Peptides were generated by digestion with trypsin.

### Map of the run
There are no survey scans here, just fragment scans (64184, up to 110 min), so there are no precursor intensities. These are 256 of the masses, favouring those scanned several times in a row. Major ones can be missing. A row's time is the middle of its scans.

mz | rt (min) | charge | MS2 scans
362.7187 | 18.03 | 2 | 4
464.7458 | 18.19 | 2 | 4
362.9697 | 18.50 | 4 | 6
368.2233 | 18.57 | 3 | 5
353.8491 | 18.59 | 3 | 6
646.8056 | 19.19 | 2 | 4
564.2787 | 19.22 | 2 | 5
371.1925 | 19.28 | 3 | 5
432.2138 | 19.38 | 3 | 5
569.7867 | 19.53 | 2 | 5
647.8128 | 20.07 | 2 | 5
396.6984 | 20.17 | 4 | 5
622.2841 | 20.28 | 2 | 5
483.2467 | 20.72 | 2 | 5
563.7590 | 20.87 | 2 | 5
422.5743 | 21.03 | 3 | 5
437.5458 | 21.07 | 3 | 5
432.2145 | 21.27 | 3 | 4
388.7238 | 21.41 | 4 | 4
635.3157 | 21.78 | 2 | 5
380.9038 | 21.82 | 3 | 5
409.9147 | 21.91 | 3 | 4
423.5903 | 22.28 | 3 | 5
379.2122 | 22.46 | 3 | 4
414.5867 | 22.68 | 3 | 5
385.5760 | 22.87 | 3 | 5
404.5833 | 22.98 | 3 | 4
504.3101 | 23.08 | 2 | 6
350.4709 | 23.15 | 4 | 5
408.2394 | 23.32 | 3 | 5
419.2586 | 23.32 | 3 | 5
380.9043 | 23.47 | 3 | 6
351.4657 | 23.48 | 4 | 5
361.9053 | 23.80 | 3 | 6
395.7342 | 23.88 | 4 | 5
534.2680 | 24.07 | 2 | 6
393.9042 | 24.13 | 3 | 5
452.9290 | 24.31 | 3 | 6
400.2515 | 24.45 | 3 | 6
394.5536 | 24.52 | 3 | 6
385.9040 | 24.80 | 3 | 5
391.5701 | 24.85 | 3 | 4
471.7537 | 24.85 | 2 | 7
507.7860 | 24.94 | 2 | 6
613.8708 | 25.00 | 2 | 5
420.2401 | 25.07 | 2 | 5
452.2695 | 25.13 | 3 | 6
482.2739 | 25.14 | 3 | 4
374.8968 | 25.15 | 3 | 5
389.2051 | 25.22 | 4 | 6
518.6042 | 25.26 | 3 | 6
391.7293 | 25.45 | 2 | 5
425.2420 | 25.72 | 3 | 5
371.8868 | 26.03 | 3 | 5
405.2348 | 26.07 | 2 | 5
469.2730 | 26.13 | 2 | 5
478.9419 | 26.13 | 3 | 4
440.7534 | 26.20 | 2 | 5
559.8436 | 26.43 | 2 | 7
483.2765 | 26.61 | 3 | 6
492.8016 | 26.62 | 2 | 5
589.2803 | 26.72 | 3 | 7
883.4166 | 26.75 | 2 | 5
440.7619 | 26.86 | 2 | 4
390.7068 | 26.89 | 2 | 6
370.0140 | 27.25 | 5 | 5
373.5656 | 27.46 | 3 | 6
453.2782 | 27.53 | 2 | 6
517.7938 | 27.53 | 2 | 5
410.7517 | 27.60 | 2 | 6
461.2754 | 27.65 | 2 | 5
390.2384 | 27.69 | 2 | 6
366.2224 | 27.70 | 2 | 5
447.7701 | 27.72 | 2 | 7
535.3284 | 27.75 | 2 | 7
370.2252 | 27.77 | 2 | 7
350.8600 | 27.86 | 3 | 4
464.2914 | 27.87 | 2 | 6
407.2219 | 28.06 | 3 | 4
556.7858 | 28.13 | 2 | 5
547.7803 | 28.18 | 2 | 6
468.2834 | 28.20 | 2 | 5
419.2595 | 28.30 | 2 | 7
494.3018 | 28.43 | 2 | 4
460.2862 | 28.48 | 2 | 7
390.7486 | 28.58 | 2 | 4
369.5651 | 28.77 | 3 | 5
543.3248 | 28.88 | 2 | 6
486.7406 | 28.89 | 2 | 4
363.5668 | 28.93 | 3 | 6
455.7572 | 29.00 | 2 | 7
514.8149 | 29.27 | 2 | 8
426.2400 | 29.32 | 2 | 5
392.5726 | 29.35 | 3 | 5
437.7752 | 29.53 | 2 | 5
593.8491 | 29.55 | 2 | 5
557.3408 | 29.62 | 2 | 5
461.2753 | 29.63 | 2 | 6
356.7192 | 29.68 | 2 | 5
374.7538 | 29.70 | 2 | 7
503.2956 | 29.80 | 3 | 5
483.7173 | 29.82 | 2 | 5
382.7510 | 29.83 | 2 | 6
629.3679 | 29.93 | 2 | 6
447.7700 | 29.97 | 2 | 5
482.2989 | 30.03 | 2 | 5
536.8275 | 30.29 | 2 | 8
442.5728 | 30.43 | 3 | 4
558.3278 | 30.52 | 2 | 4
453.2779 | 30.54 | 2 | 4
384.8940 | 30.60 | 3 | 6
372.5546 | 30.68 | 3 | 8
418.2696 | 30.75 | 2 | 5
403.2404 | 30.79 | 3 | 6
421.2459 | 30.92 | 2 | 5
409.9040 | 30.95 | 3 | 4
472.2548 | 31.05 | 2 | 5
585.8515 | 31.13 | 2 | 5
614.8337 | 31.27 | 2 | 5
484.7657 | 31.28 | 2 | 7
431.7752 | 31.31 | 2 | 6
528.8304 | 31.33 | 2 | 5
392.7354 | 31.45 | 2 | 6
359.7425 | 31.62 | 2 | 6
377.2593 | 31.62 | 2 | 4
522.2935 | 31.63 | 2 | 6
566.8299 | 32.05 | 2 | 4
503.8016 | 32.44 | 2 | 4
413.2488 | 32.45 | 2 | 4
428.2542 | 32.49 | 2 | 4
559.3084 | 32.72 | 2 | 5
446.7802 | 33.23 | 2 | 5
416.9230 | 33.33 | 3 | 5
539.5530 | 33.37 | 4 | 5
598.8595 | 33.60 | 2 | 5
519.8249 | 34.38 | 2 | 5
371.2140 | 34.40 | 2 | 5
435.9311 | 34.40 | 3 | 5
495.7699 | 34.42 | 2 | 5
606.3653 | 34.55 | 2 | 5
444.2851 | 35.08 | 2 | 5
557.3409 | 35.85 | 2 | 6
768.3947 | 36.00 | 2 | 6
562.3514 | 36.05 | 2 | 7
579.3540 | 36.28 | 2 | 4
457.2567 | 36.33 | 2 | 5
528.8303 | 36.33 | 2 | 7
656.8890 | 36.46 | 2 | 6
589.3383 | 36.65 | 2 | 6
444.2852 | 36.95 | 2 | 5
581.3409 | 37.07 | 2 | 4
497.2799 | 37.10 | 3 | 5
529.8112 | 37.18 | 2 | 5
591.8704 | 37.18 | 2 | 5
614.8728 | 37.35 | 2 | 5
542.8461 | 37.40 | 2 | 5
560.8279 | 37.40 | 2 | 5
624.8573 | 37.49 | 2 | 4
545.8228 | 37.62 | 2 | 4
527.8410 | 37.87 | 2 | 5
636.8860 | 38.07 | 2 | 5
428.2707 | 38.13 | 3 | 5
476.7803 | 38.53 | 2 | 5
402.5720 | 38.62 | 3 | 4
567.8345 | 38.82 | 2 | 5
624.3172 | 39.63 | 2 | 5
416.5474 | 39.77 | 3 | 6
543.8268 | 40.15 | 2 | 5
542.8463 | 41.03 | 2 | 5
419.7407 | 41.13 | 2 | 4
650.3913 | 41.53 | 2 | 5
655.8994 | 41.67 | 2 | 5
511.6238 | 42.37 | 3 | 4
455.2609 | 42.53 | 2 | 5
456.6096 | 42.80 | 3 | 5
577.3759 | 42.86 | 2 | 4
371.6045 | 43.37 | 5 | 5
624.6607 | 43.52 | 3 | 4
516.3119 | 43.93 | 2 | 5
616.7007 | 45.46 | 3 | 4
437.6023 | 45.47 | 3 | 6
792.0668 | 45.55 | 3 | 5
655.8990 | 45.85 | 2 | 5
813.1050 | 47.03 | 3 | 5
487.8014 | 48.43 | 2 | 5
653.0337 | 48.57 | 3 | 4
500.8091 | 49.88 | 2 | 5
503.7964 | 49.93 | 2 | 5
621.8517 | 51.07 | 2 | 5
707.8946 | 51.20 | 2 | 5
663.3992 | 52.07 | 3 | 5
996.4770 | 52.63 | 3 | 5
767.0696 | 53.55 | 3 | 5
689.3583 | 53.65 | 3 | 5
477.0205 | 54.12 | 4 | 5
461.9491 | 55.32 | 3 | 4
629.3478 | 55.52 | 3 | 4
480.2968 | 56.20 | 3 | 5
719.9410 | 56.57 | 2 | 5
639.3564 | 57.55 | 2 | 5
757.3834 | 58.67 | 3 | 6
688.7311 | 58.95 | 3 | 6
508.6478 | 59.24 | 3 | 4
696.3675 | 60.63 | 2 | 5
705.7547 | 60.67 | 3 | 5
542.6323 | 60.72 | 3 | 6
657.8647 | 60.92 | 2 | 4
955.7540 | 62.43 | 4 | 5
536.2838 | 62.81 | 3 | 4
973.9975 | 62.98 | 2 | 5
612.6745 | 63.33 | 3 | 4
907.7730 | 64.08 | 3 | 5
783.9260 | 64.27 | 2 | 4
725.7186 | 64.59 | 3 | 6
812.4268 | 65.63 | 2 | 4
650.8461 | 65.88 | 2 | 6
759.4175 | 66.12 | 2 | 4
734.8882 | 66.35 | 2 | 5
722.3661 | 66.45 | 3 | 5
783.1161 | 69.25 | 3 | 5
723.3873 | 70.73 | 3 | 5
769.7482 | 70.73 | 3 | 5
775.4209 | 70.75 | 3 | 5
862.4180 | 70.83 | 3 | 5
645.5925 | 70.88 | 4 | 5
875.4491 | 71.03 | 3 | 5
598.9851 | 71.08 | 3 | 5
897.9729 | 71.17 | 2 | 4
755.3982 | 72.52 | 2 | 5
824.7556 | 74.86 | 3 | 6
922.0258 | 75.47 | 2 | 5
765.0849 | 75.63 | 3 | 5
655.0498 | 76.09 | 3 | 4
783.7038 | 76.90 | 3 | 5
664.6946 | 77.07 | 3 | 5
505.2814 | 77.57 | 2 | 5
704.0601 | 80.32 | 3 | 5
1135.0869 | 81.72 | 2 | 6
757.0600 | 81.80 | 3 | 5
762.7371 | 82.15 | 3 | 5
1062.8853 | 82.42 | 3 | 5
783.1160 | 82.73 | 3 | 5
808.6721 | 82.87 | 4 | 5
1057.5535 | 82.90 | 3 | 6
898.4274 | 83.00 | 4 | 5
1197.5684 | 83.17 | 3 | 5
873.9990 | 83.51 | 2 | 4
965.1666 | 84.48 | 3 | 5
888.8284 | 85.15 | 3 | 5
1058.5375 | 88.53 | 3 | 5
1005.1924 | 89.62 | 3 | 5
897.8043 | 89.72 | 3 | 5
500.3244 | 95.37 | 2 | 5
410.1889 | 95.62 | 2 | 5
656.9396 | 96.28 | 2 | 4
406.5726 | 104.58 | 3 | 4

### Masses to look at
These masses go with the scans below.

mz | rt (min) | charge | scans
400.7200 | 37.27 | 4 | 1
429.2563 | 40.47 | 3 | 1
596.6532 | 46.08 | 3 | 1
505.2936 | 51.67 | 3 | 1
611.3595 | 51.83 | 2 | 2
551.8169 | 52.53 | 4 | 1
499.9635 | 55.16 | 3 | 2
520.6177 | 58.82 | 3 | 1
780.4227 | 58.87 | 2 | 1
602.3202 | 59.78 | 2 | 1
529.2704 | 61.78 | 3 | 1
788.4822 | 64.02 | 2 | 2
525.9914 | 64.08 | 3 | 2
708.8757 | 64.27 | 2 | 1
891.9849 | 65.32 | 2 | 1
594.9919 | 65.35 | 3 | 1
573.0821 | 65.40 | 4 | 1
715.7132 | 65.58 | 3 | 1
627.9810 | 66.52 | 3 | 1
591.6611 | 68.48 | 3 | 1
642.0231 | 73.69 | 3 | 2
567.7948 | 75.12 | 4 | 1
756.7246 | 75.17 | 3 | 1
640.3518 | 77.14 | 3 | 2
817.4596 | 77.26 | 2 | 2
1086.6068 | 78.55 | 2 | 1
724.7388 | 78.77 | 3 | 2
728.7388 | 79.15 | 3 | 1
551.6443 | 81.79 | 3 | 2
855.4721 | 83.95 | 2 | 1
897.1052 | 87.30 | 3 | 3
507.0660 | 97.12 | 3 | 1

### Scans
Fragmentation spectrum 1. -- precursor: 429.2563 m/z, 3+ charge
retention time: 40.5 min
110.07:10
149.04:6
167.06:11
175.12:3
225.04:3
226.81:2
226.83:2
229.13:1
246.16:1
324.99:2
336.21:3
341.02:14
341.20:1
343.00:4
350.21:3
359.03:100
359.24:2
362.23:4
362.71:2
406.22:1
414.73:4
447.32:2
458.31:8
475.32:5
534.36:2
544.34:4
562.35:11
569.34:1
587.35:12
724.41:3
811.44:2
First choice: (+304.21)-GLSHEVIAR, probability 99%
Explained peaks:
110.07:10 Imm-H
149.04:6 n/a
167.06:11 n/a
175.12:3 y1
225.04:3 n/a
226.81:2 n/a
226.83:2 n/a
229.13:1 y2-NH3
246.16:1 y2
324.99:2 n/a
336.21:3 n/a
341.02:14 n/a
341.20:1 b4-H2O 2+
343.00:4 n/a
350.21:3 b4 2+
359.03:100 n/a
359.24:2 y3
362.23:4 b1
362.71:2 y6 2+
406.22:1 y7 2+
414.73:4 b5 2+
447.32:2 a2
458.31:8 y4
475.32:5 b2
534.36:2 a3
544.34:4 b3-H2O
562.35:11 b3
569.34:1 y5-H2O
587.35:12 y5
724.41:3 y6
811.44:2 y7

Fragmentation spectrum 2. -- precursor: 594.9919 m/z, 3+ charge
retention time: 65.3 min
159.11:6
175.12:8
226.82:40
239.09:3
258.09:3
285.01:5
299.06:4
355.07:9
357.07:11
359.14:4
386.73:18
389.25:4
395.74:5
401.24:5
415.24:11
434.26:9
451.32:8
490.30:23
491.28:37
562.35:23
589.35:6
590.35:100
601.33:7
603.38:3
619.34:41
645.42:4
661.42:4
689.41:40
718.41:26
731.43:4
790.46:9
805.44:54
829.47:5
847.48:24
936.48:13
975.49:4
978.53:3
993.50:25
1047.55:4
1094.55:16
First choice: (+304.21)-EGVVTGMSVETTLR, probability 99%
Explained peaks:
159.11:6 n/a
175.12:8 y1
226.82:40 n/a
239.09:3 n/a
258.09:3 n/a
285.01:5 n/a
299.06:4 n/a
355.07:9 n/a
357.07:11 n/a
359.14:4 n/a
386.73:18 n/a
389.25:4 y3
395.74:5 n/a
401.24:5 n/a
415.24:11 n/a
434.26:9 b1
451.32:8 n/a
490.30:23 y4
491.28:37 b2
562.35:23 a3
589.35:6 n/a
590.35:100 b3
601.33:7 y5-H2O
603.38:3 n/a
619.34:41 y5
645.42:4 n/a
661.42:4 a4
689.41:40 b4
718.41:26 y6
731.43:4 n/a
790.46:9 b5
805.44:54 y7
829.47:5 b6-H2O
847.48:24 b6
936.48:13 y8
975.49:4 y9-H2O
978.53:3 b7
993.50:25 y9
1047.55:4 b8-H2O
1094.55:16 y10

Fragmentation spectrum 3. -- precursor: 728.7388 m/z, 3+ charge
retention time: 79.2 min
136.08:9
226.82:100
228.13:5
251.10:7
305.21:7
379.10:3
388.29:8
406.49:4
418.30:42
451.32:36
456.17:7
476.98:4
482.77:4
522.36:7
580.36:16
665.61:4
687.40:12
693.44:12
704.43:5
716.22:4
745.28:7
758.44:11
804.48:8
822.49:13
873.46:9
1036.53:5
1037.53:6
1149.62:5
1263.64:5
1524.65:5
First choice: (+304.21)-IPGDAN(+0.98)YLNVELEK(+304.21), probability 99%
Explained peaks:
136.08:9 Imm-Y
226.82:100 n/a
228.13:5 LN internal
251.10:7 n/a
305.21:7 whole tag
379.10:3 n/a
388.29:8 n/a
406.49:4 n/a
418.30:42 b1
451.32:36 y1
456.17:7 PGDAN(+0.98) internal
476.98:4 n/a
482.77:4 n/a
522.36:7 n/a
580.36:16 y2
665.61:4 n/a
687.40:12 b4
693.44:12 y3
704.43:5 n/a
716.22:4 n/a
745.28:7 n/a
758.44:11 b5
804.48:8 y4-H2O
822.49:13 y4
873.46:9 b6
1036.53:5 b7
1037.53:6 b7 M+1
1149.62:5 b8
1263.64:5 b9
1524.65:5 n/a

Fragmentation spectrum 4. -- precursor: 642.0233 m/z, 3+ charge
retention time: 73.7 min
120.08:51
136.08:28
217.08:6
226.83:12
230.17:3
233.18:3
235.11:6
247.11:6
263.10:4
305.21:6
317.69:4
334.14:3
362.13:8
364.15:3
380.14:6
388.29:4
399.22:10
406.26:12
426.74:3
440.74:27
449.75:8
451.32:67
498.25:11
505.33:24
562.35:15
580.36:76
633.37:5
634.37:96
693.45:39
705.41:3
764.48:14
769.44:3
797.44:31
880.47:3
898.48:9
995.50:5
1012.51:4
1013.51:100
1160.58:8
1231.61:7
First choice: (+304.21)-TVEYTDFALEK(+304.21), probability 99%
Explained peaks:
120.08:51 Imm-F
136.08:28 Imm-Y
217.08:6 TD internal
226.83:12 n/a
230.17:3 n/a
233.18:3 n/a
235.11:6 DF-CO internal
247.11:6 n/a
263.10:4 DF internal
305.21:6 whole tag
317.69:4 n/a
334.14:3 DFA internal
362.13:8 YTD-H2O internal
364.15:3 TDF internal
380.14:6 YTD internal
388.29:4 n/a
399.22:10 n/a
406.26:12 b1
426.74:3 n/a
440.74:27 n/a
449.75:8 n/a
451.32:67 y1
498.25:11 n/a
505.33:24 b2
562.35:15 y2-H2O
580.36:76 y2
633.37:5 n/a
634.37:96 b3
693.45:39 y3
705.41:3 n/a
764.48:14 y4
769.44:3 a4
797.44:31 b4
880.47:3 b5-H2O
898.48:9 b5
995.50:5 b6-H2O
1012.51:4 n/a
1013.51:100 b6
1160.58:8 b7
1231.61:7 b8

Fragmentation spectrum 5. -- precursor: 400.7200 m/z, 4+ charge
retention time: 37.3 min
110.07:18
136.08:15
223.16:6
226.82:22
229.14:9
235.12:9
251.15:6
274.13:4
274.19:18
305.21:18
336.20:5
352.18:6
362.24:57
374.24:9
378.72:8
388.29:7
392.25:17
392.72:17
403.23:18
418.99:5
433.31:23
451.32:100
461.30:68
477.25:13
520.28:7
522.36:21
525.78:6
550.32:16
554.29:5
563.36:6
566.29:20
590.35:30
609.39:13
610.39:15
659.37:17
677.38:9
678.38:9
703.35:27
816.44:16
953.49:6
First choice: (+304.21)-STGPHLHYEVR, probability 99%
Explained peaks:
110.07:18 Imm-H
136.08:15 Imm-Y
223.16:6 n/a
226.82:22 n/a
229.14:9 n/a
235.12:9 n/a
251.15:6 n/a
274.13:4 n/a
274.19:18 y2
305.21:18 whole tag
336.20:5 n/a
352.18:6 y5 2+
362.24:57 n/a
374.24:9 n/a
378.72:8 n/a
388.29:7 n/a
392.25:17 b1
392.72:17 b5 2+
403.23:18 y3
418.99:5 n/a
433.31:23 n/a
451.32:100 n/a
461.30:68 n/a
477.25:13 y7 2+
520.28:7 n/a
522.36:21 n/a
525.78:6 y8 2+
550.32:16 b3
554.29:5 y9 2+
563.36:6 n/a
566.29:20 y4
590.35:30 n/a
609.39:13 n/a
610.39:15 n/a
659.37:17 n/a
677.38:9 n/a
678.38:9 n/a
703.35:27 y5
816.44:16 y6
953.49:6 y7

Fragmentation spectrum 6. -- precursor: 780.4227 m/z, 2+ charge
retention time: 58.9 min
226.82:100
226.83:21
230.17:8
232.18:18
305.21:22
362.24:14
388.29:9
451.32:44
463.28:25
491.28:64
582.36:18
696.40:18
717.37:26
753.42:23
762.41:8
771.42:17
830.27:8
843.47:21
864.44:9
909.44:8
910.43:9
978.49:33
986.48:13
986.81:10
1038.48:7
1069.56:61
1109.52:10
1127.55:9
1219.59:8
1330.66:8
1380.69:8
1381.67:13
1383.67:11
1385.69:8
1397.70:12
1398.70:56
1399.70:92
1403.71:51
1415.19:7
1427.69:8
First choice: (+304.21)-GEPEFNMK(+304.21), probability 99%
Explained peaks:
226.82:100 n/a
226.83:21 n/a
230.17:8 n/a
232.18:18 n/a
305.21:22 whole tag
362.24:14 b1
388.29:9 n/a
451.32:44 y1
463.28:25 a2
491.28:64 b2
582.36:18 y2
696.40:18 y3
717.37:26 b4
753.42:23 n/a
762.41:8 n/a
771.42:17 parent-H2O 2+
830.27:8 n/a
843.47:21 y4
864.44:9 b5
909.44:8 n/a
910.43:9 n/a
978.49:33 b6
986.48:13 n/a
986.81:10 n/a
1038.48:7 n/a
1069.56:61 y6
1109.52:10 b7
1127.55:9 n/a
1219.59:8 n/a
1330.66:8 n/a
1380.69:8 n/a
1381.67:13 n/a
1383.67:11 n/a
1385.69:8 n/a
1397.70:12 n/a
1398.70:56 n/a
1399.70:92 n/a
1403.71:51 n/a
1415.19:7 n/a
1427.69:8 n/a

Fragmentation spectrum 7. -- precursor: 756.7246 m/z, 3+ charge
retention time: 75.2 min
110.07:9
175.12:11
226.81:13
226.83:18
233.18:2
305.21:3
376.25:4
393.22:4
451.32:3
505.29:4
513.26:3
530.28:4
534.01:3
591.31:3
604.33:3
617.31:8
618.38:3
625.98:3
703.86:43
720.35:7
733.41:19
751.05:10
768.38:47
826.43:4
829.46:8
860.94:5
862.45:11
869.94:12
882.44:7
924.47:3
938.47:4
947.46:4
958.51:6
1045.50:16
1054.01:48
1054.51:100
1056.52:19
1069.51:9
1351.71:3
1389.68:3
First choice: (+304.21)-AELDEYREELVSHFAR, probability 99%
Explained peaks:
110.07:9 Imm-H
175.12:11 y1
226.81:13 n/a
226.83:18 n/a
233.18:2 n/a
305.21:3 whole tag
376.25:4 b1
393.22:4 y3
451.32:3 n/a
505.29:4 b2
513.26:3 y4-NH3
530.28:4 y4
534.01:3 n/a
591.31:3 b7 2+
604.33:3 n/a
617.31:8 y5
618.38:3 b3
625.98:3 n/a
703.86:43 y11 2+
720.35:7 b9 2+
733.41:19 b4
751.05:10 parent-NH3 3+
768.38:47 y12 2+
826.43:4 b11 2+
829.46:8 y7
860.94:5 b12-H2O 2+
862.45:11 b5
869.94:12 b12 2+
882.44:7 y14 2+
924.47:3 n/a
938.47:4 b13 2+
947.46:4 n/a
958.51:6 y8
1045.50:16 n/a
1054.01:48 n/a
1054.51:100 n/a
1056.52:19 n/a
1069.51:9 n/a
1351.71:3 n/a
1389.68:3 y11-NH3

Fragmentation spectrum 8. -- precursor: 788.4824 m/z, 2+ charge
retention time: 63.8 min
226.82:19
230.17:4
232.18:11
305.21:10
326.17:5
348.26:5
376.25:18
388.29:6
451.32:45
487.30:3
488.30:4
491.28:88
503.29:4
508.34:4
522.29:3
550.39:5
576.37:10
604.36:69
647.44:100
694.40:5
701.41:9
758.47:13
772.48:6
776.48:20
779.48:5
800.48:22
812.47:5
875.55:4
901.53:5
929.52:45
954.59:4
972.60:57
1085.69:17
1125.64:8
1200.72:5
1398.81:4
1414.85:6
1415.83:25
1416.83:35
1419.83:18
First choice: (+304.21)-ADLPVEPVK(+304.21), probability 99%
Explained peaks:
226.82:19 n/a
230.17:4 n/a
232.18:11 n/a
305.21:10 whole tag
326.17:5 DLP internal
348.26:5 a1
376.25:18 b1
388.29:6 n/a
451.32:45 y1
487.30:3 n/a
488.30:4 n/a
491.28:88 b2
503.29:4 n/a
508.34:4 n/a
522.29:3 PVEPV internal
550.39:5 y2
576.37:10 a3
604.36:69 b3
647.44:100 y3
694.40:5 n/a
701.41:9 b4
758.47:13 y4-H2O
772.48:6 a5
776.48:20 y4
779.48:5 parent-H2O 2+
800.48:22 b5
812.47:5 n/a
875.55:4 y5
901.53:5 a6
929.52:45 b6
954.59:4 y6-H2O
972.60:57 y6
1085.69:17 y7
1125.64:8 b8
1200.72:5 y8
1398.81:4 n/a
1414.85:6 n/a
1415.83:25 n/a
1416.83:35 n/a
1419.83:18 n/a

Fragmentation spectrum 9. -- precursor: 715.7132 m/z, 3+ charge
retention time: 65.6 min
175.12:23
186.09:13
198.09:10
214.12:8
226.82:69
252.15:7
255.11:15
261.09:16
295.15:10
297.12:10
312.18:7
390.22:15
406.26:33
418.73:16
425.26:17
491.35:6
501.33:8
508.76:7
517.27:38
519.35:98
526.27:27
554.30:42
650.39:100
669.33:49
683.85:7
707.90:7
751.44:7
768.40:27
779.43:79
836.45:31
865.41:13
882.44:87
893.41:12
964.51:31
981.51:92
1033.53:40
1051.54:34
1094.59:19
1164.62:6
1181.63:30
First choice: (+304.21)-TIMEGQSIVNVDEIHR, probability 99%
Explained peaks:
175.12:23 y1
186.09:13 GQ internal
198.09:10 n/a
214.12:8 VN internal
226.82:69 n/a
252.15:7 n/a
255.11:15 n/a
261.09:16 ME internal
295.15:10 y2-NH3
297.12:10 n/a
312.18:7 y2
390.22:15 n/a
406.26:33 b1
418.73:16 n/a
425.26:17 y3
491.35:6 a2
501.33:8 b2-H2O
508.76:7 n/a
517.27:38 n/a
519.35:98 b2
526.27:27 n/a
554.30:42 y4
650.39:100 b3
669.33:49 y5
683.85:7 y12 2+
707.90:7 n/a
751.44:7 a4
768.40:27 y6
779.43:79 b4
836.45:31 b5
865.41:13 y7-NH3
882.44:87 y7
893.41:12 n/a
964.51:31 b6
981.51:92 y8
1033.53:40 b7-H2O
1051.54:34 b7
1094.59:19 y9
1164.62:6 b8
1181.63:30 y10

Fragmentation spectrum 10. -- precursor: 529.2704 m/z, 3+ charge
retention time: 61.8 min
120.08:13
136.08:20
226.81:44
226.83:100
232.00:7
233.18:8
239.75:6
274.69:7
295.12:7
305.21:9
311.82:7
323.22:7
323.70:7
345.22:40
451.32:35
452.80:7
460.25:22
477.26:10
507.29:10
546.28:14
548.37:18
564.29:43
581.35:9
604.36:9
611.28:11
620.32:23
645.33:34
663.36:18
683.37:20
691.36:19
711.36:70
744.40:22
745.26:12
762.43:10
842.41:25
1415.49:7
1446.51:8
First choice: (+304.21)-DGSFMVNAN(+0.98)GLR, probability 99%
Explained peaks:
120.08:13 Imm-F
136.08:20 n/a
226.81:44 n/a
226.83:100 n/a
232.00:7 n/a
233.18:8 n/a
239.75:6 n/a
274.69:7 n/a
295.12:7 n/a
305.21:9 whole tag
311.82:7 n/a
323.22:7 n/a
323.70:7 n/a
345.22:40 y3
451.32:35 n/a
452.80:7 n/a
460.25:22 y4
477.26:10 b2
507.29:10 n/a
546.28:14 b3-H2O
548.37:18 n/a
564.29:43 b3
581.35:9 n/a
604.36:9 n/a
611.28:11 n/a
620.32:23 n/a
645.33:34 y6
663.36:18 n/a
683.37:20 a4
691.36:19 n/a
711.36:70 b4
744.40:22 y7
745.26:12 n/a
762.43:10 n/a
842.41:25 b5
1415.49:7 n/a
1446.51:8 n/a

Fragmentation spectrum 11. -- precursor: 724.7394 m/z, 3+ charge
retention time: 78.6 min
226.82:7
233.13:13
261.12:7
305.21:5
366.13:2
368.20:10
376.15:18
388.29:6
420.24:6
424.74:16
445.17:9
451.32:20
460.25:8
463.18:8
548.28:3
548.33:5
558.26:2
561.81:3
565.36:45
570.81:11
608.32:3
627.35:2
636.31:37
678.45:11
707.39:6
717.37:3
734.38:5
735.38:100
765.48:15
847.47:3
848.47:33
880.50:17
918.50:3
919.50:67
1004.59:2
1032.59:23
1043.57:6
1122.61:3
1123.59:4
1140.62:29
First choice: (+304.21)-DSEVIALPYDSLNK(+304.21), probability 99%
Explained peaks:
226.82:7 n/a
233.13:13 PY-CO internal
261.12:7 PY internal
305.21:5 whole tag
366.13:2 YDS internal
368.20:10 n/a
376.15:18 PYD internal
388.29:6 n/a
420.24:6 b1
424.74:16 n/a
445.17:9 n/a
451.32:20 y1
460.25:8 n/a
463.18:8 PYDS internal
548.28:3 n/a
548.33:5 y2-NH3
558.26:2 n/a
561.81:3 y7-H2O 2+
565.36:45 y2
570.81:11 y7 2+
608.32:3 a3
627.35:2 y8 2+
636.31:37 b3
678.45:11 y3
707.39:6 a4
717.37:3 b4-H2O
734.38:5 n/a
735.38:100 b4
765.48:15 y4
847.47:3 n/a
848.47:33 b5
880.50:17 y5
918.50:3 n/a
919.50:67 b6
1004.59:2 a7
1032.59:23 b7
1043.57:6 y6
1122.61:3 y7-H2O
1123.59:4 y7-NH3
1140.62:29 y7

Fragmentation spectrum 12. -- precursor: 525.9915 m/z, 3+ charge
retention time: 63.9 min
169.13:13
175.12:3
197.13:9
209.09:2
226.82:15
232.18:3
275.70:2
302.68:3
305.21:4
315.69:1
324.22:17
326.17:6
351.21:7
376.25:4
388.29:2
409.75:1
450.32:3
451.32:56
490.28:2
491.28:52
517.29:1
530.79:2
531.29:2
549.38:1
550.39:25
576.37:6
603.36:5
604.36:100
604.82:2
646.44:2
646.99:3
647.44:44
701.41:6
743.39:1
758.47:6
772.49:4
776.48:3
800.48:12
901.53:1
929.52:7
Same neutral mass as scan 8, at another charge and at about the same time. The peaks in common include that scan's b3, b4, b5, b6, y1, y2, y3 and y4.
First choice: (+304.21)-ADLPVEPVK(+304.21), probability 99%
Explained peaks:
169.13:13 PV-CO internal
175.12:3 n/a
197.13:9 PV internal
209.09:2 n/a
226.82:15 n/a
232.18:3 n/a
275.70:2 y2 2+
302.68:3 n/a
305.21:4 whole tag
315.69:1 n/a
324.22:17 y3 2+
326.17:6 DLP internal
351.21:7 n/a
376.25:4 b1
388.29:2 n/a
409.75:1 n/a
450.32:3 n/a
451.32:56 y1
490.28:2 n/a
491.28:52 b2
517.29:1 n/a
530.79:2 n/a
531.29:2 n/a
549.38:1 n/a
550.39:25 y2
576.37:6 a3
603.36:5 n/a
604.36:100 b3
604.82:2 n/a
646.44:2 n/a
646.99:3 n/a
647.44:44 y3
701.41:6 b4
743.39:1 n/a
758.47:6 y4-H2O
772.49:4 a5
776.48:3 y4
800.48:12 b5
901.53:1 a6
929.52:7 b6

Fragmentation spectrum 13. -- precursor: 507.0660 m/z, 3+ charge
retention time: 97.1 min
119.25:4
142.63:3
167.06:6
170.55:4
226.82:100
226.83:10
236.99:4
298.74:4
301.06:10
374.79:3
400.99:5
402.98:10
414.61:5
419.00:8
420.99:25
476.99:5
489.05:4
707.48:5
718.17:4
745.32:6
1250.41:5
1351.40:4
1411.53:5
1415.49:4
First choice: no reliable match

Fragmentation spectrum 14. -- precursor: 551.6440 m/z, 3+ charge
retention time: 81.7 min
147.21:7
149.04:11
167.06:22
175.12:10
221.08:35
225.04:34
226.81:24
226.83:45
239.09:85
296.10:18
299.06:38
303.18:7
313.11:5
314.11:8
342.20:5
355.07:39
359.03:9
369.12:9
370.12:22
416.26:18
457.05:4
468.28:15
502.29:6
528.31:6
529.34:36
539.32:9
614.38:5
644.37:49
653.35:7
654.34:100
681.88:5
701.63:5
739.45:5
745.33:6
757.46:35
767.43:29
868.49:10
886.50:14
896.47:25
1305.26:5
First choice: (+304.21)-YADLELDLIQR, probability 99%
Explained peaks:
147.21:7 n/a
149.04:11 n/a
167.06:22 n/a
175.12:10 y1
221.08:35 n/a
225.04:34 n/a
226.81:24 n/a
226.83:45 n/a
239.09:85 n/a
296.10:18 n/a
299.06:38 n/a
303.18:7 y2
313.11:5 n/a
314.11:8 n/a
342.20:5 LDL internal
355.07:39 n/a
359.03:9 n/a
369.12:9 n/a
370.12:22 n/a
416.26:18 y3
457.05:4 n/a
468.28:15 b1
502.29:6 n/a
528.31:6 n/a
529.34:36 y4
539.32:9 b2
614.38:5 n/a
644.37:49 y5
653.35:7 n/a
654.34:100 b3
681.88:5 n/a
701.63:5 n/a
739.45:5 y6-H2O
745.33:6 n/a
757.46:35 y6
767.43:29 b4
868.49:10 y7-H2O
886.50:14 y7
896.47:25 b5
1305.26:5 n/a

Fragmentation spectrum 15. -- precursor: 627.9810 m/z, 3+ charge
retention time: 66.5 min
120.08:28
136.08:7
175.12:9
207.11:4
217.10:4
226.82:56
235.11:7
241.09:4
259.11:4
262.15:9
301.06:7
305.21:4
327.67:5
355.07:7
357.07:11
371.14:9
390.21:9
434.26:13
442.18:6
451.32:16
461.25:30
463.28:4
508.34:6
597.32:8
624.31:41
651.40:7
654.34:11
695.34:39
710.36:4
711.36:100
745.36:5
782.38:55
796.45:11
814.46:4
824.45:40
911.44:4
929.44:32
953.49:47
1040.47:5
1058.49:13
First choice: (+304.21)-EYGGLEFSAYAQSR, probability 99%
Explained peaks:
120.08:28 Imm-F
136.08:7 Imm-Y
175.12:9 y1
207.11:4 FS-CO internal
217.10:4 FS-H2O internal
226.82:56 n/a
235.11:7 FS internal
241.09:4 n/a
259.11:4 n/a
262.15:9 y2
301.06:7 n/a
305.21:4 whole tag
327.67:5 n/a
355.07:7 n/a
357.07:11 n/a
371.14:9 n/a
390.21:9 y3
434.26:13 b1
442.18:6 n/a
451.32:16 n/a
461.25:30 y4
463.28:4 n/a
508.34:6 n/a
597.32:8 b2
624.31:41 y5
651.40:7 n/a
654.34:11 b3
695.34:39 y6
710.36:4 n/a
711.36:100 b4
745.36:5 n/a
782.38:55 y7
796.45:11 a5
814.46:4 n/a
824.45:40 b5
911.44:4 y8-H2O
929.44:32 y8
953.49:47 b6
1040.47:5 y9-H2O
1058.49:13 y9

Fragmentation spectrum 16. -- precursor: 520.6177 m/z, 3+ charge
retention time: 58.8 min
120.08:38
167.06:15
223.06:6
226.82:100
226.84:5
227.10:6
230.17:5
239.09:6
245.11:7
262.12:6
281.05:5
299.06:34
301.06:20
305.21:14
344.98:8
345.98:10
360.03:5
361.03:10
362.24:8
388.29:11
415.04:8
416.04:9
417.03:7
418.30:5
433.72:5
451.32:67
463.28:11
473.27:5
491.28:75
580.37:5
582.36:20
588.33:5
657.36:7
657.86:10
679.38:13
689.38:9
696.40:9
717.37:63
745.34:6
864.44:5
Same neutral mass as scan 6, in a different charge state and at about the same time. Shared peaks include that scan's b1, b2, b4, b5, y1, y2 and y3.
First choice: (+304.21)-GEPEFNMK(+304.21), probability 99%
Explained peaks:
120.08:38 Imm-F
167.06:15 n/a
223.06:6 n/a
226.82:100 n/a
226.84:5 n/a
227.10:6 EP internal
230.17:5 n/a
239.09:6 n/a
245.11:7 n/a
262.12:6 FN internal
281.05:5 n/a
299.06:34 n/a
301.06:20 n/a
305.21:14 whole tag
344.98:8 n/a
345.98:10 n/a
360.03:5 n/a
361.03:10 n/a
362.24:8 b1
388.29:11 n/a
415.04:8 n/a
416.04:9 n/a
417.03:7 n/a
418.30:5 n/a
433.72:5 n/a
451.32:67 y1
463.28:11 a2
473.27:5 b2-H2O
491.28:75 b2
580.37:5 n/a
582.36:20 y2
588.33:5 b3
657.36:7 n/a
657.86:10 n/a
679.38:13 y3-NH3
689.38:9 a4
696.40:9 y3
717.37:63 b4
745.34:6 n/a
864.44:5 b5

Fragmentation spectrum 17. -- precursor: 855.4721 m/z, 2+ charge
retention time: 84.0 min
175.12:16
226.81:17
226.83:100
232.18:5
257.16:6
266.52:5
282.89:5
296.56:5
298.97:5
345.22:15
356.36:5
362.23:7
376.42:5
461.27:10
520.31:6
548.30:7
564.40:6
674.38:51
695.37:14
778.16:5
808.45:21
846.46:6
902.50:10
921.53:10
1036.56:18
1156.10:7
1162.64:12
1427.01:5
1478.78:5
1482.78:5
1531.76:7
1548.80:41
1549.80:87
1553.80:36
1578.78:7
First choice: (+304.21)-GGEFIIDTVEAVR, probability 99%
Explained peaks:
175.12:16 y1
226.81:17 n/a
226.83:100 n/a
232.18:5 n/a
257.16:6 y2-NH3
266.52:5 n/a
282.89:5 n/a
296.56:5 n/a
298.97:5 n/a
345.22:15 y3
356.36:5 n/a
362.23:7 b1
376.42:5 n/a
461.27:10 n/a
520.31:6 a3
548.30:7 b3
564.40:6 n/a
674.38:51 y6
695.37:14 b4
778.16:5 n/a
808.45:21 b5
846.46:6 parent-H2O 2+
902.50:10 y8
921.53:10 b6
1036.56:18 b7
1156.10:7 n/a
1162.64:12 y10
1427.01:5 n/a
1478.78:5 n/a
1482.78:5 n/a
1531.76:7 n/a
1548.80:41 n/a
1549.80:87 n/a
1553.80:36 n/a
1578.78:7 n/a

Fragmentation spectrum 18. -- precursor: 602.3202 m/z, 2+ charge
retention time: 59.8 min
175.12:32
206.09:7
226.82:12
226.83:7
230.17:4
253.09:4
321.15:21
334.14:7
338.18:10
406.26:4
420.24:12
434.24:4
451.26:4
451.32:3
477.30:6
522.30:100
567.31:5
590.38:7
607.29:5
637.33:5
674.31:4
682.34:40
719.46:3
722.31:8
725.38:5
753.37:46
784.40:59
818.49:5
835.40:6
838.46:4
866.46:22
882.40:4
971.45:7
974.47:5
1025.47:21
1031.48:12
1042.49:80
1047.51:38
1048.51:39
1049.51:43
First choice: (+304.21)-DFDAIYR, probability 99%
Explained peaks:
175.12:32 y1
206.09:7 n/a
226.82:12 n/a
226.83:7 n/a
230.17:4 n/a
253.09:4 n/a
321.15:21 y2-NH3
334.14:7 FDA internal
338.18:10 y2
406.26:4 n/a
420.24:12 b1
434.24:4 y3-NH3
451.26:4 y3
451.32:3 n/a
477.30:6 n/a
522.30:100 y4
567.31:5 b2
590.38:7 n/a
607.29:5 n/a
637.33:5 y5
674.31:4 n/a
682.34:40 b3
719.46:3 n/a
722.31:8 n/a
725.38:5 a4
753.37:46 b4
784.40:59 y6
818.49:5 n/a
835.40:6 n/a
838.46:4 a5
866.46:22 b5
882.40:4 n/a
971.45:7 n/a
974.47:5 n/a
1025.47:21 n/a
1031.48:12 n/a
1042.49:80 n/a
1047.51:38 n/a
1048.51:39 n/a
1049.51:43 n/a

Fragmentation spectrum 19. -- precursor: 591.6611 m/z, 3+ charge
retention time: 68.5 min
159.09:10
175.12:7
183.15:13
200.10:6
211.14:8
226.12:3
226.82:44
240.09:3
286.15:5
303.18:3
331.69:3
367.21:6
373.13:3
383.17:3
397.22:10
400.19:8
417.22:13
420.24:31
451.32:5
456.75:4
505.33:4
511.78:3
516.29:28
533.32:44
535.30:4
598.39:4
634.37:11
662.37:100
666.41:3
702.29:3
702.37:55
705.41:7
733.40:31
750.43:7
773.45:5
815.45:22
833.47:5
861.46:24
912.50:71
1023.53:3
First choice: (+304.21)-DLEAQPLWVNQR, probability 99%
Explained peaks:
159.09:10 Imm-W
175.12:7 y1
183.15:13 PL-CO internal
200.10:6 AQ internal
211.14:8 PL internal
226.12:3 QP internal
226.82:44 n/a
240.09:3 n/a
286.15:5 y2-NH3
303.18:3 y2
331.69:3 n/a
367.21:6 n/a
373.13:3 n/a
383.17:3 n/a
397.22:10 PLW internal
400.19:8 y3-NH3
417.22:13 y3
420.24:31 b1
451.32:5 n/a
456.75:4 y7 2+
505.33:4 a2
511.78:3 n/a
516.29:28 y4
533.32:44 b2
535.30:4 n/a
598.39:4 n/a
634.37:11 a3
662.37:100 b3
666.41:3 n/a
702.29:3 n/a
702.37:55 y5
705.41:7 a4
733.40:31 b4
750.43:7 n/a
773.45:5 n/a
815.45:22 y6
833.47:5 a5
861.46:24 b5
912.50:71 y7
1023.53:3 y8-NH3

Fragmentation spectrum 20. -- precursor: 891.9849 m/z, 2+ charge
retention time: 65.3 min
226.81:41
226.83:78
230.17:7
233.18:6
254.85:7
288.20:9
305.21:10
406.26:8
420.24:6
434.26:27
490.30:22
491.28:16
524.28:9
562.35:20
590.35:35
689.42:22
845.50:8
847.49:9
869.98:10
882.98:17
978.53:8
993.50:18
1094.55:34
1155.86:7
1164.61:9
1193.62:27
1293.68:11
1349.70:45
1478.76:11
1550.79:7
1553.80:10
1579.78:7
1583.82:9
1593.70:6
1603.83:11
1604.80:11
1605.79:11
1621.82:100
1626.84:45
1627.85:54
Same neutral mass as scan 2, in a different charge state and at about the same time. Recurring here: scan 2's b2, b3, b4, b6, b7, y4, y9 and y10.
First choice: (+304.21)-EGVVTGMSVETTLR, probability 99%
Explained peaks:
226.81:41 n/a
226.83:78 n/a
230.17:7 n/a
233.18:6 n/a
254.85:7 n/a
288.20:9 y2
305.21:10 whole tag
406.26:8 a1
420.24:6 n/a
434.26:27 b1
490.30:22 y4
491.28:16 b2
524.28:9 n/a
562.35:20 a3
590.35:35 b3
689.42:22 b4
845.50:8 n/a
847.49:9 b6
869.98:10 n/a
882.98:17 parent-H2O 2+
978.53:8 b7
993.50:18 y9
1094.55:34 y10
1155.86:7 n/a
1164.61:9 b9
1193.62:27 y11
1293.68:11 b10
1349.70:45 y13
1478.76:11 n/a
1550.79:7 n/a
1553.80:10 n/a
1579.78:7 n/a
1583.82:9 n/a
1593.70:6 n/a
1603.83:11 n/a
1604.80:11 n/a
1605.79:11 n/a
1621.82:100 n/a
1626.84:45 n/a
1627.85:54 n/a

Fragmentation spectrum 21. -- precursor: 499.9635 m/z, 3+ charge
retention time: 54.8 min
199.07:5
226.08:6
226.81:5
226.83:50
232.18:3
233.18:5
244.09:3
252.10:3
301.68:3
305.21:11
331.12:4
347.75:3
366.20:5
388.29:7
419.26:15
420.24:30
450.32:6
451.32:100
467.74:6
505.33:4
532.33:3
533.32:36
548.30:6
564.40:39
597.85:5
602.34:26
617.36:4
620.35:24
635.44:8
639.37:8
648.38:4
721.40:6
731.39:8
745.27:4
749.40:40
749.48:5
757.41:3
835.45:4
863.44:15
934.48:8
First choice: (+304.21)-DISENALK(+304.21), probability 99%
Explained peaks:
199.07:5 n/a
226.08:6 EN-H2O internal
226.81:5 n/a
226.83:50 n/a
232.18:3 n/a
233.18:5 n/a
244.09:3 EN internal
252.10:3 n/a
301.68:3 n/a
305.21:11 whole tag
331.12:4 SEN internal
347.75:3 n/a
366.20:5 n/a
388.29:7 n/a
419.26:15 n/a
420.24:30 b1
450.32:6 n/a
451.32:100 y1
467.74:6 n/a
505.33:4 a2
532.33:3 n/a
533.32:36 b2
548.30:6 n/a
564.40:39 y2
597.85:5 n/a
602.34:26 b3-H2O
617.36:4 n/a
620.35:24 b3
635.44:8 y3
639.37:8 n/a
648.38:4 n/a
721.40:6 a4
731.39:8 b4-H2O
745.27:4 n/a
749.40:40 b4
749.48:5 y4
757.41:3 n/a
835.45:4 a5
863.44:15 b5
934.48:8 b6

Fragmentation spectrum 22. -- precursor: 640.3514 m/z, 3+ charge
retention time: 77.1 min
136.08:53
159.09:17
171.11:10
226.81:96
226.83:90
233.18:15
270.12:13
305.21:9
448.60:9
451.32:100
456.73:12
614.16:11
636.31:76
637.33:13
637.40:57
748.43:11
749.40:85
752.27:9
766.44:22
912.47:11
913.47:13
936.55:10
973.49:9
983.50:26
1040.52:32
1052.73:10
First choice: (+304.21)-SEDIYAGIEWK(+304.21), probability 99%
Explained peaks:
136.08:53 Imm-Y
159.09:17 Imm-W
171.11:10 GI internal
226.81:96 n/a
226.83:90 n/a
233.18:15 n/a
270.12:13 n/a
305.21:9 whole tag
448.60:9 n/a
451.32:100 y1
456.73:12 n/a
614.16:11 n/a
636.31:76 b3
637.33:13 n/a
637.40:57 y2
748.43:11 y3-H2O
749.40:85 b4
752.27:9 n/a
766.44:22 y3
912.47:11 b5
913.47:13 b5 M+1
936.55:10 y5
973.49:9 n/a
983.50:26 b6
1040.52:32 b7
1052.73:10 n/a

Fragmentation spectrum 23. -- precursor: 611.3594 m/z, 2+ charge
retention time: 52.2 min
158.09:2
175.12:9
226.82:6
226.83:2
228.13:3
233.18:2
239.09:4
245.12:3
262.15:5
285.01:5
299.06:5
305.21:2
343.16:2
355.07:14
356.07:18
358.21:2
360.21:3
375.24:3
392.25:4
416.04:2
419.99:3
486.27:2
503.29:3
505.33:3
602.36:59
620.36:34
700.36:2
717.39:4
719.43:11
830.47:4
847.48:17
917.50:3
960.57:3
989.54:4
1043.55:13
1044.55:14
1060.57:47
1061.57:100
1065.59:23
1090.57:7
First choice: (+304.21)-SIDVQISR, probability 99%
Explained peaks:
158.09:2 y1-NH3
175.12:9 y1
226.82:6 n/a
226.83:2 n/a
228.13:3 n/a
233.18:2 n/a
239.09:4 n/a
245.12:3 y2-NH3
262.15:5 y2
285.01:5 n/a
299.06:5 n/a
305.21:2 whole tag
343.16:2 DVQ internal
355.07:14 n/a
356.07:18 n/a
358.21:2 y3-NH3
360.21:3 n/a
375.24:3 y3
392.25:4 b1
416.04:2 n/a
419.99:3 n/a
486.27:2 y4-NH3
503.29:3 y4
505.33:3 b2
602.36:59 y5
620.36:34 b3
700.36:2 y6-NH3
717.39:4 y6
719.43:11 b4
830.47:4 y7
847.48:17 b5
917.50:3 n/a
960.57:3 b6
989.54:4 n/a
1043.55:13 n/a
1044.55:14 n/a
1060.57:47 n/a
1061.57:100 n/a
1065.59:23 n/a
1090.57:7 n/a

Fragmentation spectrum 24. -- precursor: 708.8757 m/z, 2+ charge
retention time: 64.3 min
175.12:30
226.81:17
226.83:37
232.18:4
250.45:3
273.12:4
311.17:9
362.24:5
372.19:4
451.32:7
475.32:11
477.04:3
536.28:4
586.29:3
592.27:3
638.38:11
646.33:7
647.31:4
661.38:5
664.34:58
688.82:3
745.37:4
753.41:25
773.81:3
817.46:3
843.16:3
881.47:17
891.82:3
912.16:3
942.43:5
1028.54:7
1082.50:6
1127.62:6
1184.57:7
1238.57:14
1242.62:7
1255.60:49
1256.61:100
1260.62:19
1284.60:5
First choice: (+304.21)-GIYDQFVN(+0.98)R, probability 99%
Explained peaks:
175.12:30 y1
226.81:17 n/a
226.83:37 n/a
232.18:4 n/a
250.45:3 n/a
273.12:4 y2-NH3
311.17:9 n/a
362.24:5 b1
372.19:4 y3-NH3
451.32:7 n/a
475.32:11 b2
477.04:3 n/a
536.28:4 y4
586.29:3 n/a
592.27:3 n/a
638.38:11 b3
646.33:7 n/a
647.31:4 y5-NH3
661.38:5 n/a
664.34:58 y5
688.82:3 n/a
745.37:4 n/a
753.41:25 b4
773.81:3 n/a
817.46:3 n/a
843.16:3 n/a
881.47:17 b5
891.82:3 n/a
912.16:3 n/a
942.43:5 y7
1028.54:7 b6
1082.50:6 n/a
1127.62:6 b7
1184.57:7 n/a
1238.57:14 n/a
1242.62:7 b8
1255.60:49 n/a
1256.61:100 n/a
1260.62:19 n/a
1284.60:5 n/a

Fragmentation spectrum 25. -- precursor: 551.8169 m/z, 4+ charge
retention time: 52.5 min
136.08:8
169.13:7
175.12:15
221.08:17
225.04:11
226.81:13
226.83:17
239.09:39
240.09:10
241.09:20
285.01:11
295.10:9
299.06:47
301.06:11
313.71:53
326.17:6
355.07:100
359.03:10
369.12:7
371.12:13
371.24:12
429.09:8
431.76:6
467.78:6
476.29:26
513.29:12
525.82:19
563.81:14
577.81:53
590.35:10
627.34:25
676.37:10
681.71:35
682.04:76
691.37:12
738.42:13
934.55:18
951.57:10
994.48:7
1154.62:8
First choice: (+304.21)-RVGGSTYQ(+0.98)VPVEVRPVR, probability 90%
Explained peaks:
136.08:8 Imm-Y
169.13:7 n/a
175.12:15 y1
221.08:17 n/a
225.04:11 n/a
226.81:13 n/a
226.83:17 n/a
239.09:39 n/a
240.09:10 n/a
241.09:20 n/a
285.01:11 n/a
295.10:9 n/a
299.06:47 n/a
301.06:11 n/a
313.71:53 y5 2+
326.17:6 Q(+0.98)VP internal
355.07:100 n/a
359.03:10 n/a
369.12:7 n/a
371.12:13 n/a
371.24:12 y3
429.09:8 n/a
431.76:6 b6 2+
467.78:6 y8-NH3 2+
476.29:26 y8 2+
513.29:12 b7 2+
525.82:19 y9 2+
563.81:14 n/a
577.81:53 b8 2+
590.35:10 y10 2+
627.34:25 b9 2+
676.37:10 n/a
681.71:35 n/a
682.04:76 n/a
691.37:12 n/a
738.42:13 y6-NH3
934.55:18 y8-NH3
951.57:10 y8
994.48:7 n/a
1154.62:8 b8

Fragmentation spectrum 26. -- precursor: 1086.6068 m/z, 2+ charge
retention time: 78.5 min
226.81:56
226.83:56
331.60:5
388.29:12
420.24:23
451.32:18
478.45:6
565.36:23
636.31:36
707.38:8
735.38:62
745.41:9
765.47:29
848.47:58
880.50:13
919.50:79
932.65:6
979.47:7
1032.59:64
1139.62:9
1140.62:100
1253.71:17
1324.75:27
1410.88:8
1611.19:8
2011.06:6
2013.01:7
The same neutral mass as scan 11, at another charge and at about the same time. Recurring here: scan 11's b5, b6, b7, y1, y2, y4, y5 and y7.
First choice: (+304.21)-DSEVIALPYDSLNK(+304.21), probability 99%
Explained peaks:
226.81:56 n/a
226.83:56 n/a
331.60:5 n/a
388.29:12 n/a
420.24:23 b1
451.32:18 y1
478.45:6 n/a
565.36:23 y2
636.31:36 b3
707.38:8 n/a
735.38:62 b4
745.41:9 n/a
765.47:29 y4
848.47:58 b5
880.50:13 y5
919.50:79 b6
932.65:6 n/a
979.47:7 n/a
1032.59:64 b7
1139.62:9 n/a
1140.62:100 y7
1253.71:17 y8
1324.75:27 y9
1410.88:8 n/a
1611.19:8 n/a
2011.06:6 n/a
2013.01:7 n/a

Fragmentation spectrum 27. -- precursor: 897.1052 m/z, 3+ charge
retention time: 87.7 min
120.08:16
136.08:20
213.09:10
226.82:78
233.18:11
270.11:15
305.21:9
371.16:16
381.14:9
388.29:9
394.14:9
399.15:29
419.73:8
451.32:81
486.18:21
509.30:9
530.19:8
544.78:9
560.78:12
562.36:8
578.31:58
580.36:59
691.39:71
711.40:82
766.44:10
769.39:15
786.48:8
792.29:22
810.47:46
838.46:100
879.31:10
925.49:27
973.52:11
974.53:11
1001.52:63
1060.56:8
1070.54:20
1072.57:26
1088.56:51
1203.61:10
First choice: (+304.21)-SADLFYSPDGEMFDVMEK(+304.21), probability 99%
Explained peaks:
120.08:16 Imm-F
136.08:20 Imm-Y
213.09:10 PD internal
226.82:78 n/a
233.18:11 n/a
270.11:15 PDG internal
305.21:9 whole tag
371.16:16 n/a
381.14:9 n/a
388.29:9 n/a
394.14:9 MFD internal
399.15:29 PDGE internal
419.73:8 n/a
451.32:81 y1
486.18:21 n/a
509.30:9 n/a
530.19:8 PDGEM internal
544.78:9 n/a
560.78:12 n/a
562.36:8 y2-H2O
578.31:58 b3
580.36:59 y2
691.39:71 b4
711.40:82 y3
766.44:10 n/a
769.39:15 n/a
786.48:8 n/a
792.29:22 n/a
810.47:46 y4
838.46:100 b5
879.31:10 n/a
925.49:27 y5
973.52:11 a6
974.53:11 a6 M+1
1001.52:63 b6
1060.56:8 a7
1070.54:20 b7-H2O
1072.57:26 y6
1088.56:51 b7
1203.61:10 y7

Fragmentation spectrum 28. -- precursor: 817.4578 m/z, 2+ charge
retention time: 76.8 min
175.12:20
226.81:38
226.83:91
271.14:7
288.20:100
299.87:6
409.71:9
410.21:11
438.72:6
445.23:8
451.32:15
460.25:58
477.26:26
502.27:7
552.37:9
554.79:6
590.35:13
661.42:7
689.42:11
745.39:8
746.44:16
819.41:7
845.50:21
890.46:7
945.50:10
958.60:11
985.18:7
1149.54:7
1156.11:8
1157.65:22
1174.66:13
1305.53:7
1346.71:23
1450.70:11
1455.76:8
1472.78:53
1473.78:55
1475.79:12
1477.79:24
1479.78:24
First choice: (+304.21)-GDLVGVITDGDIR, probability 99%
Explained peaks:
175.12:20 y1
226.81:38 n/a
226.83:91 n/a
271.14:7 n/a
288.20:100 y2
299.87:6 n/a
409.71:9 n/a
410.21:11 n/a
438.72:6 n/a
445.23:8 n/a
451.32:15 n/a
460.25:58 y4
477.26:26 b2
502.27:7 n/a
552.37:9 n/a
554.79:6 n/a
590.35:13 b3
661.42:7 n/a
689.42:11 n/a
745.39:8 n/a
746.44:16 b5
819.41:7 n/a
845.50:21 b6
890.46:7 n/a
945.50:10 y9
958.60:11 b7
985.18:7 n/a
1149.54:7 n/a
1156.11:8 n/a
1157.65:22 y11
1174.66:13 b9
1305.53:7 n/a
1346.71:23 b11
1450.70:11 n/a
1455.76:8 n/a
1472.78:53 n/a
1473.78:55 n/a
1475.79:12 n/a
1477.79:24 n/a
1479.78:24 n/a
Another precursor seems to contribute: (+304.21)-EGAQEALGMLDNAQTSISGTR, charge 3, m/z 818.41; its peaks: b5 (819.41) | b6 (890.46) | y11 (1149.54) | y14 (1450.70)

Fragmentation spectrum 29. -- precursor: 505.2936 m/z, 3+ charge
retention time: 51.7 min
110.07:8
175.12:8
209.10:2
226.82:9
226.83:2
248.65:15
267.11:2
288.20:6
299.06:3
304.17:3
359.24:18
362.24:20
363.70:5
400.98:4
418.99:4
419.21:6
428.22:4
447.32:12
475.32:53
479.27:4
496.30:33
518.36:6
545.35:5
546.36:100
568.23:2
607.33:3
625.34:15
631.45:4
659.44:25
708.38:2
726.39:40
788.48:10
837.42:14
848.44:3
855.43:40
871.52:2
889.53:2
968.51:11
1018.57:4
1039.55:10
First choice: (+304.21)-GIAIETEHAIR, probability 99%
Explained peaks:
110.07:8 Imm-H
175.12:8 y1
209.10:2 HA internal
226.82:9 n/a
226.83:2 n/a
248.65:15 y4 2+
267.11:2 EH internal
288.20:6 y2
299.06:3 n/a
304.17:3 y5-H2O 2+
359.24:18 y3
362.24:20 b1
363.70:5 y6 2+
400.98:4 n/a
418.99:4 n/a
419.21:6 y7-H2O 2+
428.22:4 y7 2+
447.32:12 a2
475.32:53 b2
479.27:4 y4-NH3
496.30:33 y4
518.36:6 a3
545.35:5 n/a
546.36:100 b3
568.23:2 n/a
607.33:3 y5-H2O
625.34:15 y5
631.45:4 a4
659.44:25 b4
708.38:2 y6-H2O
726.39:40 y6
788.48:10 b5
837.42:14 y7-H2O
848.44:3 n/a
855.43:40 y7
871.52:2 b6-H2O
889.53:2 b6
968.51:11 y8
1018.57:4 b7
1039.55:10 y9

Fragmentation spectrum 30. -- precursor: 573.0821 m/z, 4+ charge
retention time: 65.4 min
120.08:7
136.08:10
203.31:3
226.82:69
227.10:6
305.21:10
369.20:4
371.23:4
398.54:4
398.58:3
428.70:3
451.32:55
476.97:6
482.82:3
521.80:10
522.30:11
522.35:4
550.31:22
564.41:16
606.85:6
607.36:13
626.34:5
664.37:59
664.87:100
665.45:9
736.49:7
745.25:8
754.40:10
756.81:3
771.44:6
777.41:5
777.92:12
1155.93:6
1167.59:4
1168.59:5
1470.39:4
First choice: (+304.21)-RAPQGIDGIDPEATLK(+304.21), probability 99%
Explained peaks:
120.08:7 n/a
136.08:10 n/a
203.31:3 n/a
226.82:69 n/a
227.10:6 n/a
305.21:10 whole tag
369.20:4 n/a
371.23:4 n/a
398.54:4 n/a
398.58:3 n/a
428.70:3 n/a
451.32:55 y1
476.97:6 n/a
482.82:3 n/a
521.80:10 b7 2+
522.30:11 b7 2+ M+1
522.35:4 n/a
550.31:22 b8 2+
564.41:16 y2
606.85:6 b9 2+
607.36:13 n/a
626.34:5 n/a
664.37:59 b10 2+
664.87:100 n/a
665.45:9 y3
736.49:7 y4
745.25:8 n/a
754.40:10 n/a
756.81:3 n/a
771.44:6 n/a
777.41:5 b12 2+
777.92:12 n/a
1155.93:6 n/a
1167.59:4 n/a
1168.59:5 n/a
1470.39:4 n/a

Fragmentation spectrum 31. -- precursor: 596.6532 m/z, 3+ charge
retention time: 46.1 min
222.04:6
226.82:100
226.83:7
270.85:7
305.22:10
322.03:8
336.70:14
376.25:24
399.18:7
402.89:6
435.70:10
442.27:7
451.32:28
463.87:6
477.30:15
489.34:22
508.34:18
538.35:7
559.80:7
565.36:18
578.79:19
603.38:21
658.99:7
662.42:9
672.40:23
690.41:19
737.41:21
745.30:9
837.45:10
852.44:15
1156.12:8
First choice: (+304.21)-ALNSM(+15.99)VDGN(+0.98)GGK(+304.21), probability 90%
Explained peaks:
222.04:6 n/a
226.82:100 n/a
226.83:7 n/a
270.85:7 n/a
305.22:10 whole tag
322.03:8 n/a
336.70:14 n/a
376.25:24 b1
399.18:7 n/a
402.89:6 n/a
435.70:10 n/a
442.27:7 n/a
451.32:28 y1
463.87:6 n/a
477.30:15 n/a
489.34:22 b2
508.34:18 y2
538.35:7 n/a
559.80:7 n/a
565.36:18 y3
578.79:19 n/a
603.38:21 b3
658.99:7 n/a
662.42:9 a4
672.40:23 b4-H2O
690.41:19 b4
737.41:21 y5
745.30:9 n/a
837.45:10 b5
852.44:15 y6
1156.12:8 n/a

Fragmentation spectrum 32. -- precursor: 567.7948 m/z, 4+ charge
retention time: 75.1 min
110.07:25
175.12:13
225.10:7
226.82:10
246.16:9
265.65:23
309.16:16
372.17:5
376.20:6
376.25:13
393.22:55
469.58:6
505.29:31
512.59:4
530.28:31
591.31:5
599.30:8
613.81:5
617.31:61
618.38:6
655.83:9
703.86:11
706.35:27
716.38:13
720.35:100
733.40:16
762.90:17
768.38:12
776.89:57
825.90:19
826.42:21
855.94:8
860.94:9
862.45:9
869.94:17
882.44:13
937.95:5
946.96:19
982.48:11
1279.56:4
Same neutral mass as scan 7, at another charge and at about the same time. Recurring here: scan 7's b12 2+, y1, y3, y4, y5, y11 2+, y12 2+ and y14 2+.
First choice: (+304.21)-AELDEYREELVSHFAR, probability 99%
Explained peaks:
110.07:25 Imm-H
175.12:13 y1
225.10:7 SH internal
226.82:10 n/a
246.16:9 y2
265.65:23 y4 2+
309.16:16 y5 2+
372.17:5 SHF internal
376.20:6 y3-NH3
376.25:13 b1
393.22:55 y3
469.58:6 y11 3+
505.29:31 b2
512.59:4 y12 3+
530.28:31 y4
591.31:5 b7 2+
599.30:8 y5-H2O
613.81:5 y10-NH3 2+
617.31:61 y5
618.38:6 b3
655.83:9 b8 2+
703.86:11 y11 2+
706.35:27 n/a
716.38:13 y6
720.35:100 b9 2+
733.40:16 b4
762.90:17 n/a
768.38:12 y12 2+
776.89:57 b10 2+
825.90:19 y13 2+
826.42:21 b11 2+
855.94:8 n/a
860.94:9 b12-H2O 2+
862.45:9 b5
869.94:17 b12 2+
882.44:13 y14 2+
937.95:5 y15-H2O 2+
946.96:19 y15 2+
982.48:11 n/a
1279.56:4 n/a

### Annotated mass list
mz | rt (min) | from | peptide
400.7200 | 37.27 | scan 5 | (+304.21)-STGPHLHYEVR
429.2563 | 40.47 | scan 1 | (+304.21)-GLSHEVIAR
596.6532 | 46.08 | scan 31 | (+304.21)-ALNSM(+15.99)VDGN(+0.98)GGK(+304.21)
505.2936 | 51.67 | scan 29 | (+304.21)-GIAIETEHAIR
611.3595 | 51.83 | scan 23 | (+304.21)-SIDVQISR
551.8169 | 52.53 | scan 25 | (+304.21)-RVGGSTYQ(+0.98)VPVEVRPVR
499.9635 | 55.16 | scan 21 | (+304.21)-DISENALK(+304.21)
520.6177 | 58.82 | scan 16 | (+304.21)-GEPEFNMK(+304.21)
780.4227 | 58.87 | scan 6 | (+304.21)-GEPEFNMK(+304.21)
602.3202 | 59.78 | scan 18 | (+304.21)-DFDAIYR
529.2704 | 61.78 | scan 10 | (+304.21)-DGSFMVNAN(+0.98)GLR
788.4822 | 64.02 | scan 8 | (+304.21)-ADLPVEPVK(+304.21)
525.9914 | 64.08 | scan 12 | (+304.21)-ADLPVEPVK(+304.21)
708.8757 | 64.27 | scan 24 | (+304.21)-GIYDQFVN(+0.98)R
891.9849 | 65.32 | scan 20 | (+304.21)-EGVVTGMSVETTLR
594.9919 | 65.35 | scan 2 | (+304.21)-EGVVTGMSVETTLR
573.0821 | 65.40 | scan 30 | (+304.21)-RAPQGIDGIDPEATLK(+304.21)
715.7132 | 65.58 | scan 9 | (+304.21)-TIMEGQSIVNVDEIHR
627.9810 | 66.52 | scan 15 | (+304.21)-EYGGLEFSAYAQSR
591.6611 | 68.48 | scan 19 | (+304.21)-DLEAQPLWVNQR
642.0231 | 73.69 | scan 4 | (+304.21)-TVEYTDFALEK(+304.21)
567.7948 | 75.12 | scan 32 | (+304.21)-AELDEYREELVSHFAR
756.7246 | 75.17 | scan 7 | (+304.21)-AELDEYREELVSHFAR
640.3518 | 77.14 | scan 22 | (+304.21)-SEDIYAGIEWK(+304.21)
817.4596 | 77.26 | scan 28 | (+304.21)-GDLVGVITDGDIR
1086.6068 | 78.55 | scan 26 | (+304.21)-DSEVIALPYDSLNK(+304.21)
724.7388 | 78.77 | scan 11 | (+304.21)-DSEVIALPYDSLNK(+304.21)
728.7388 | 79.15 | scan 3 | (+304.21)-IPGDAN(+0.98)YLNVELEK(+304.21)
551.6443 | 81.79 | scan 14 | (+304.21)-YADLELDLIQR
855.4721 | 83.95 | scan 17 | (+304.21)-GGEFIIDTVEAVR
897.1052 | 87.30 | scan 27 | (+304.21)-SADLFYSPDGEMFDVMEK(+304.21)
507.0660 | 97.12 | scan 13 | unknown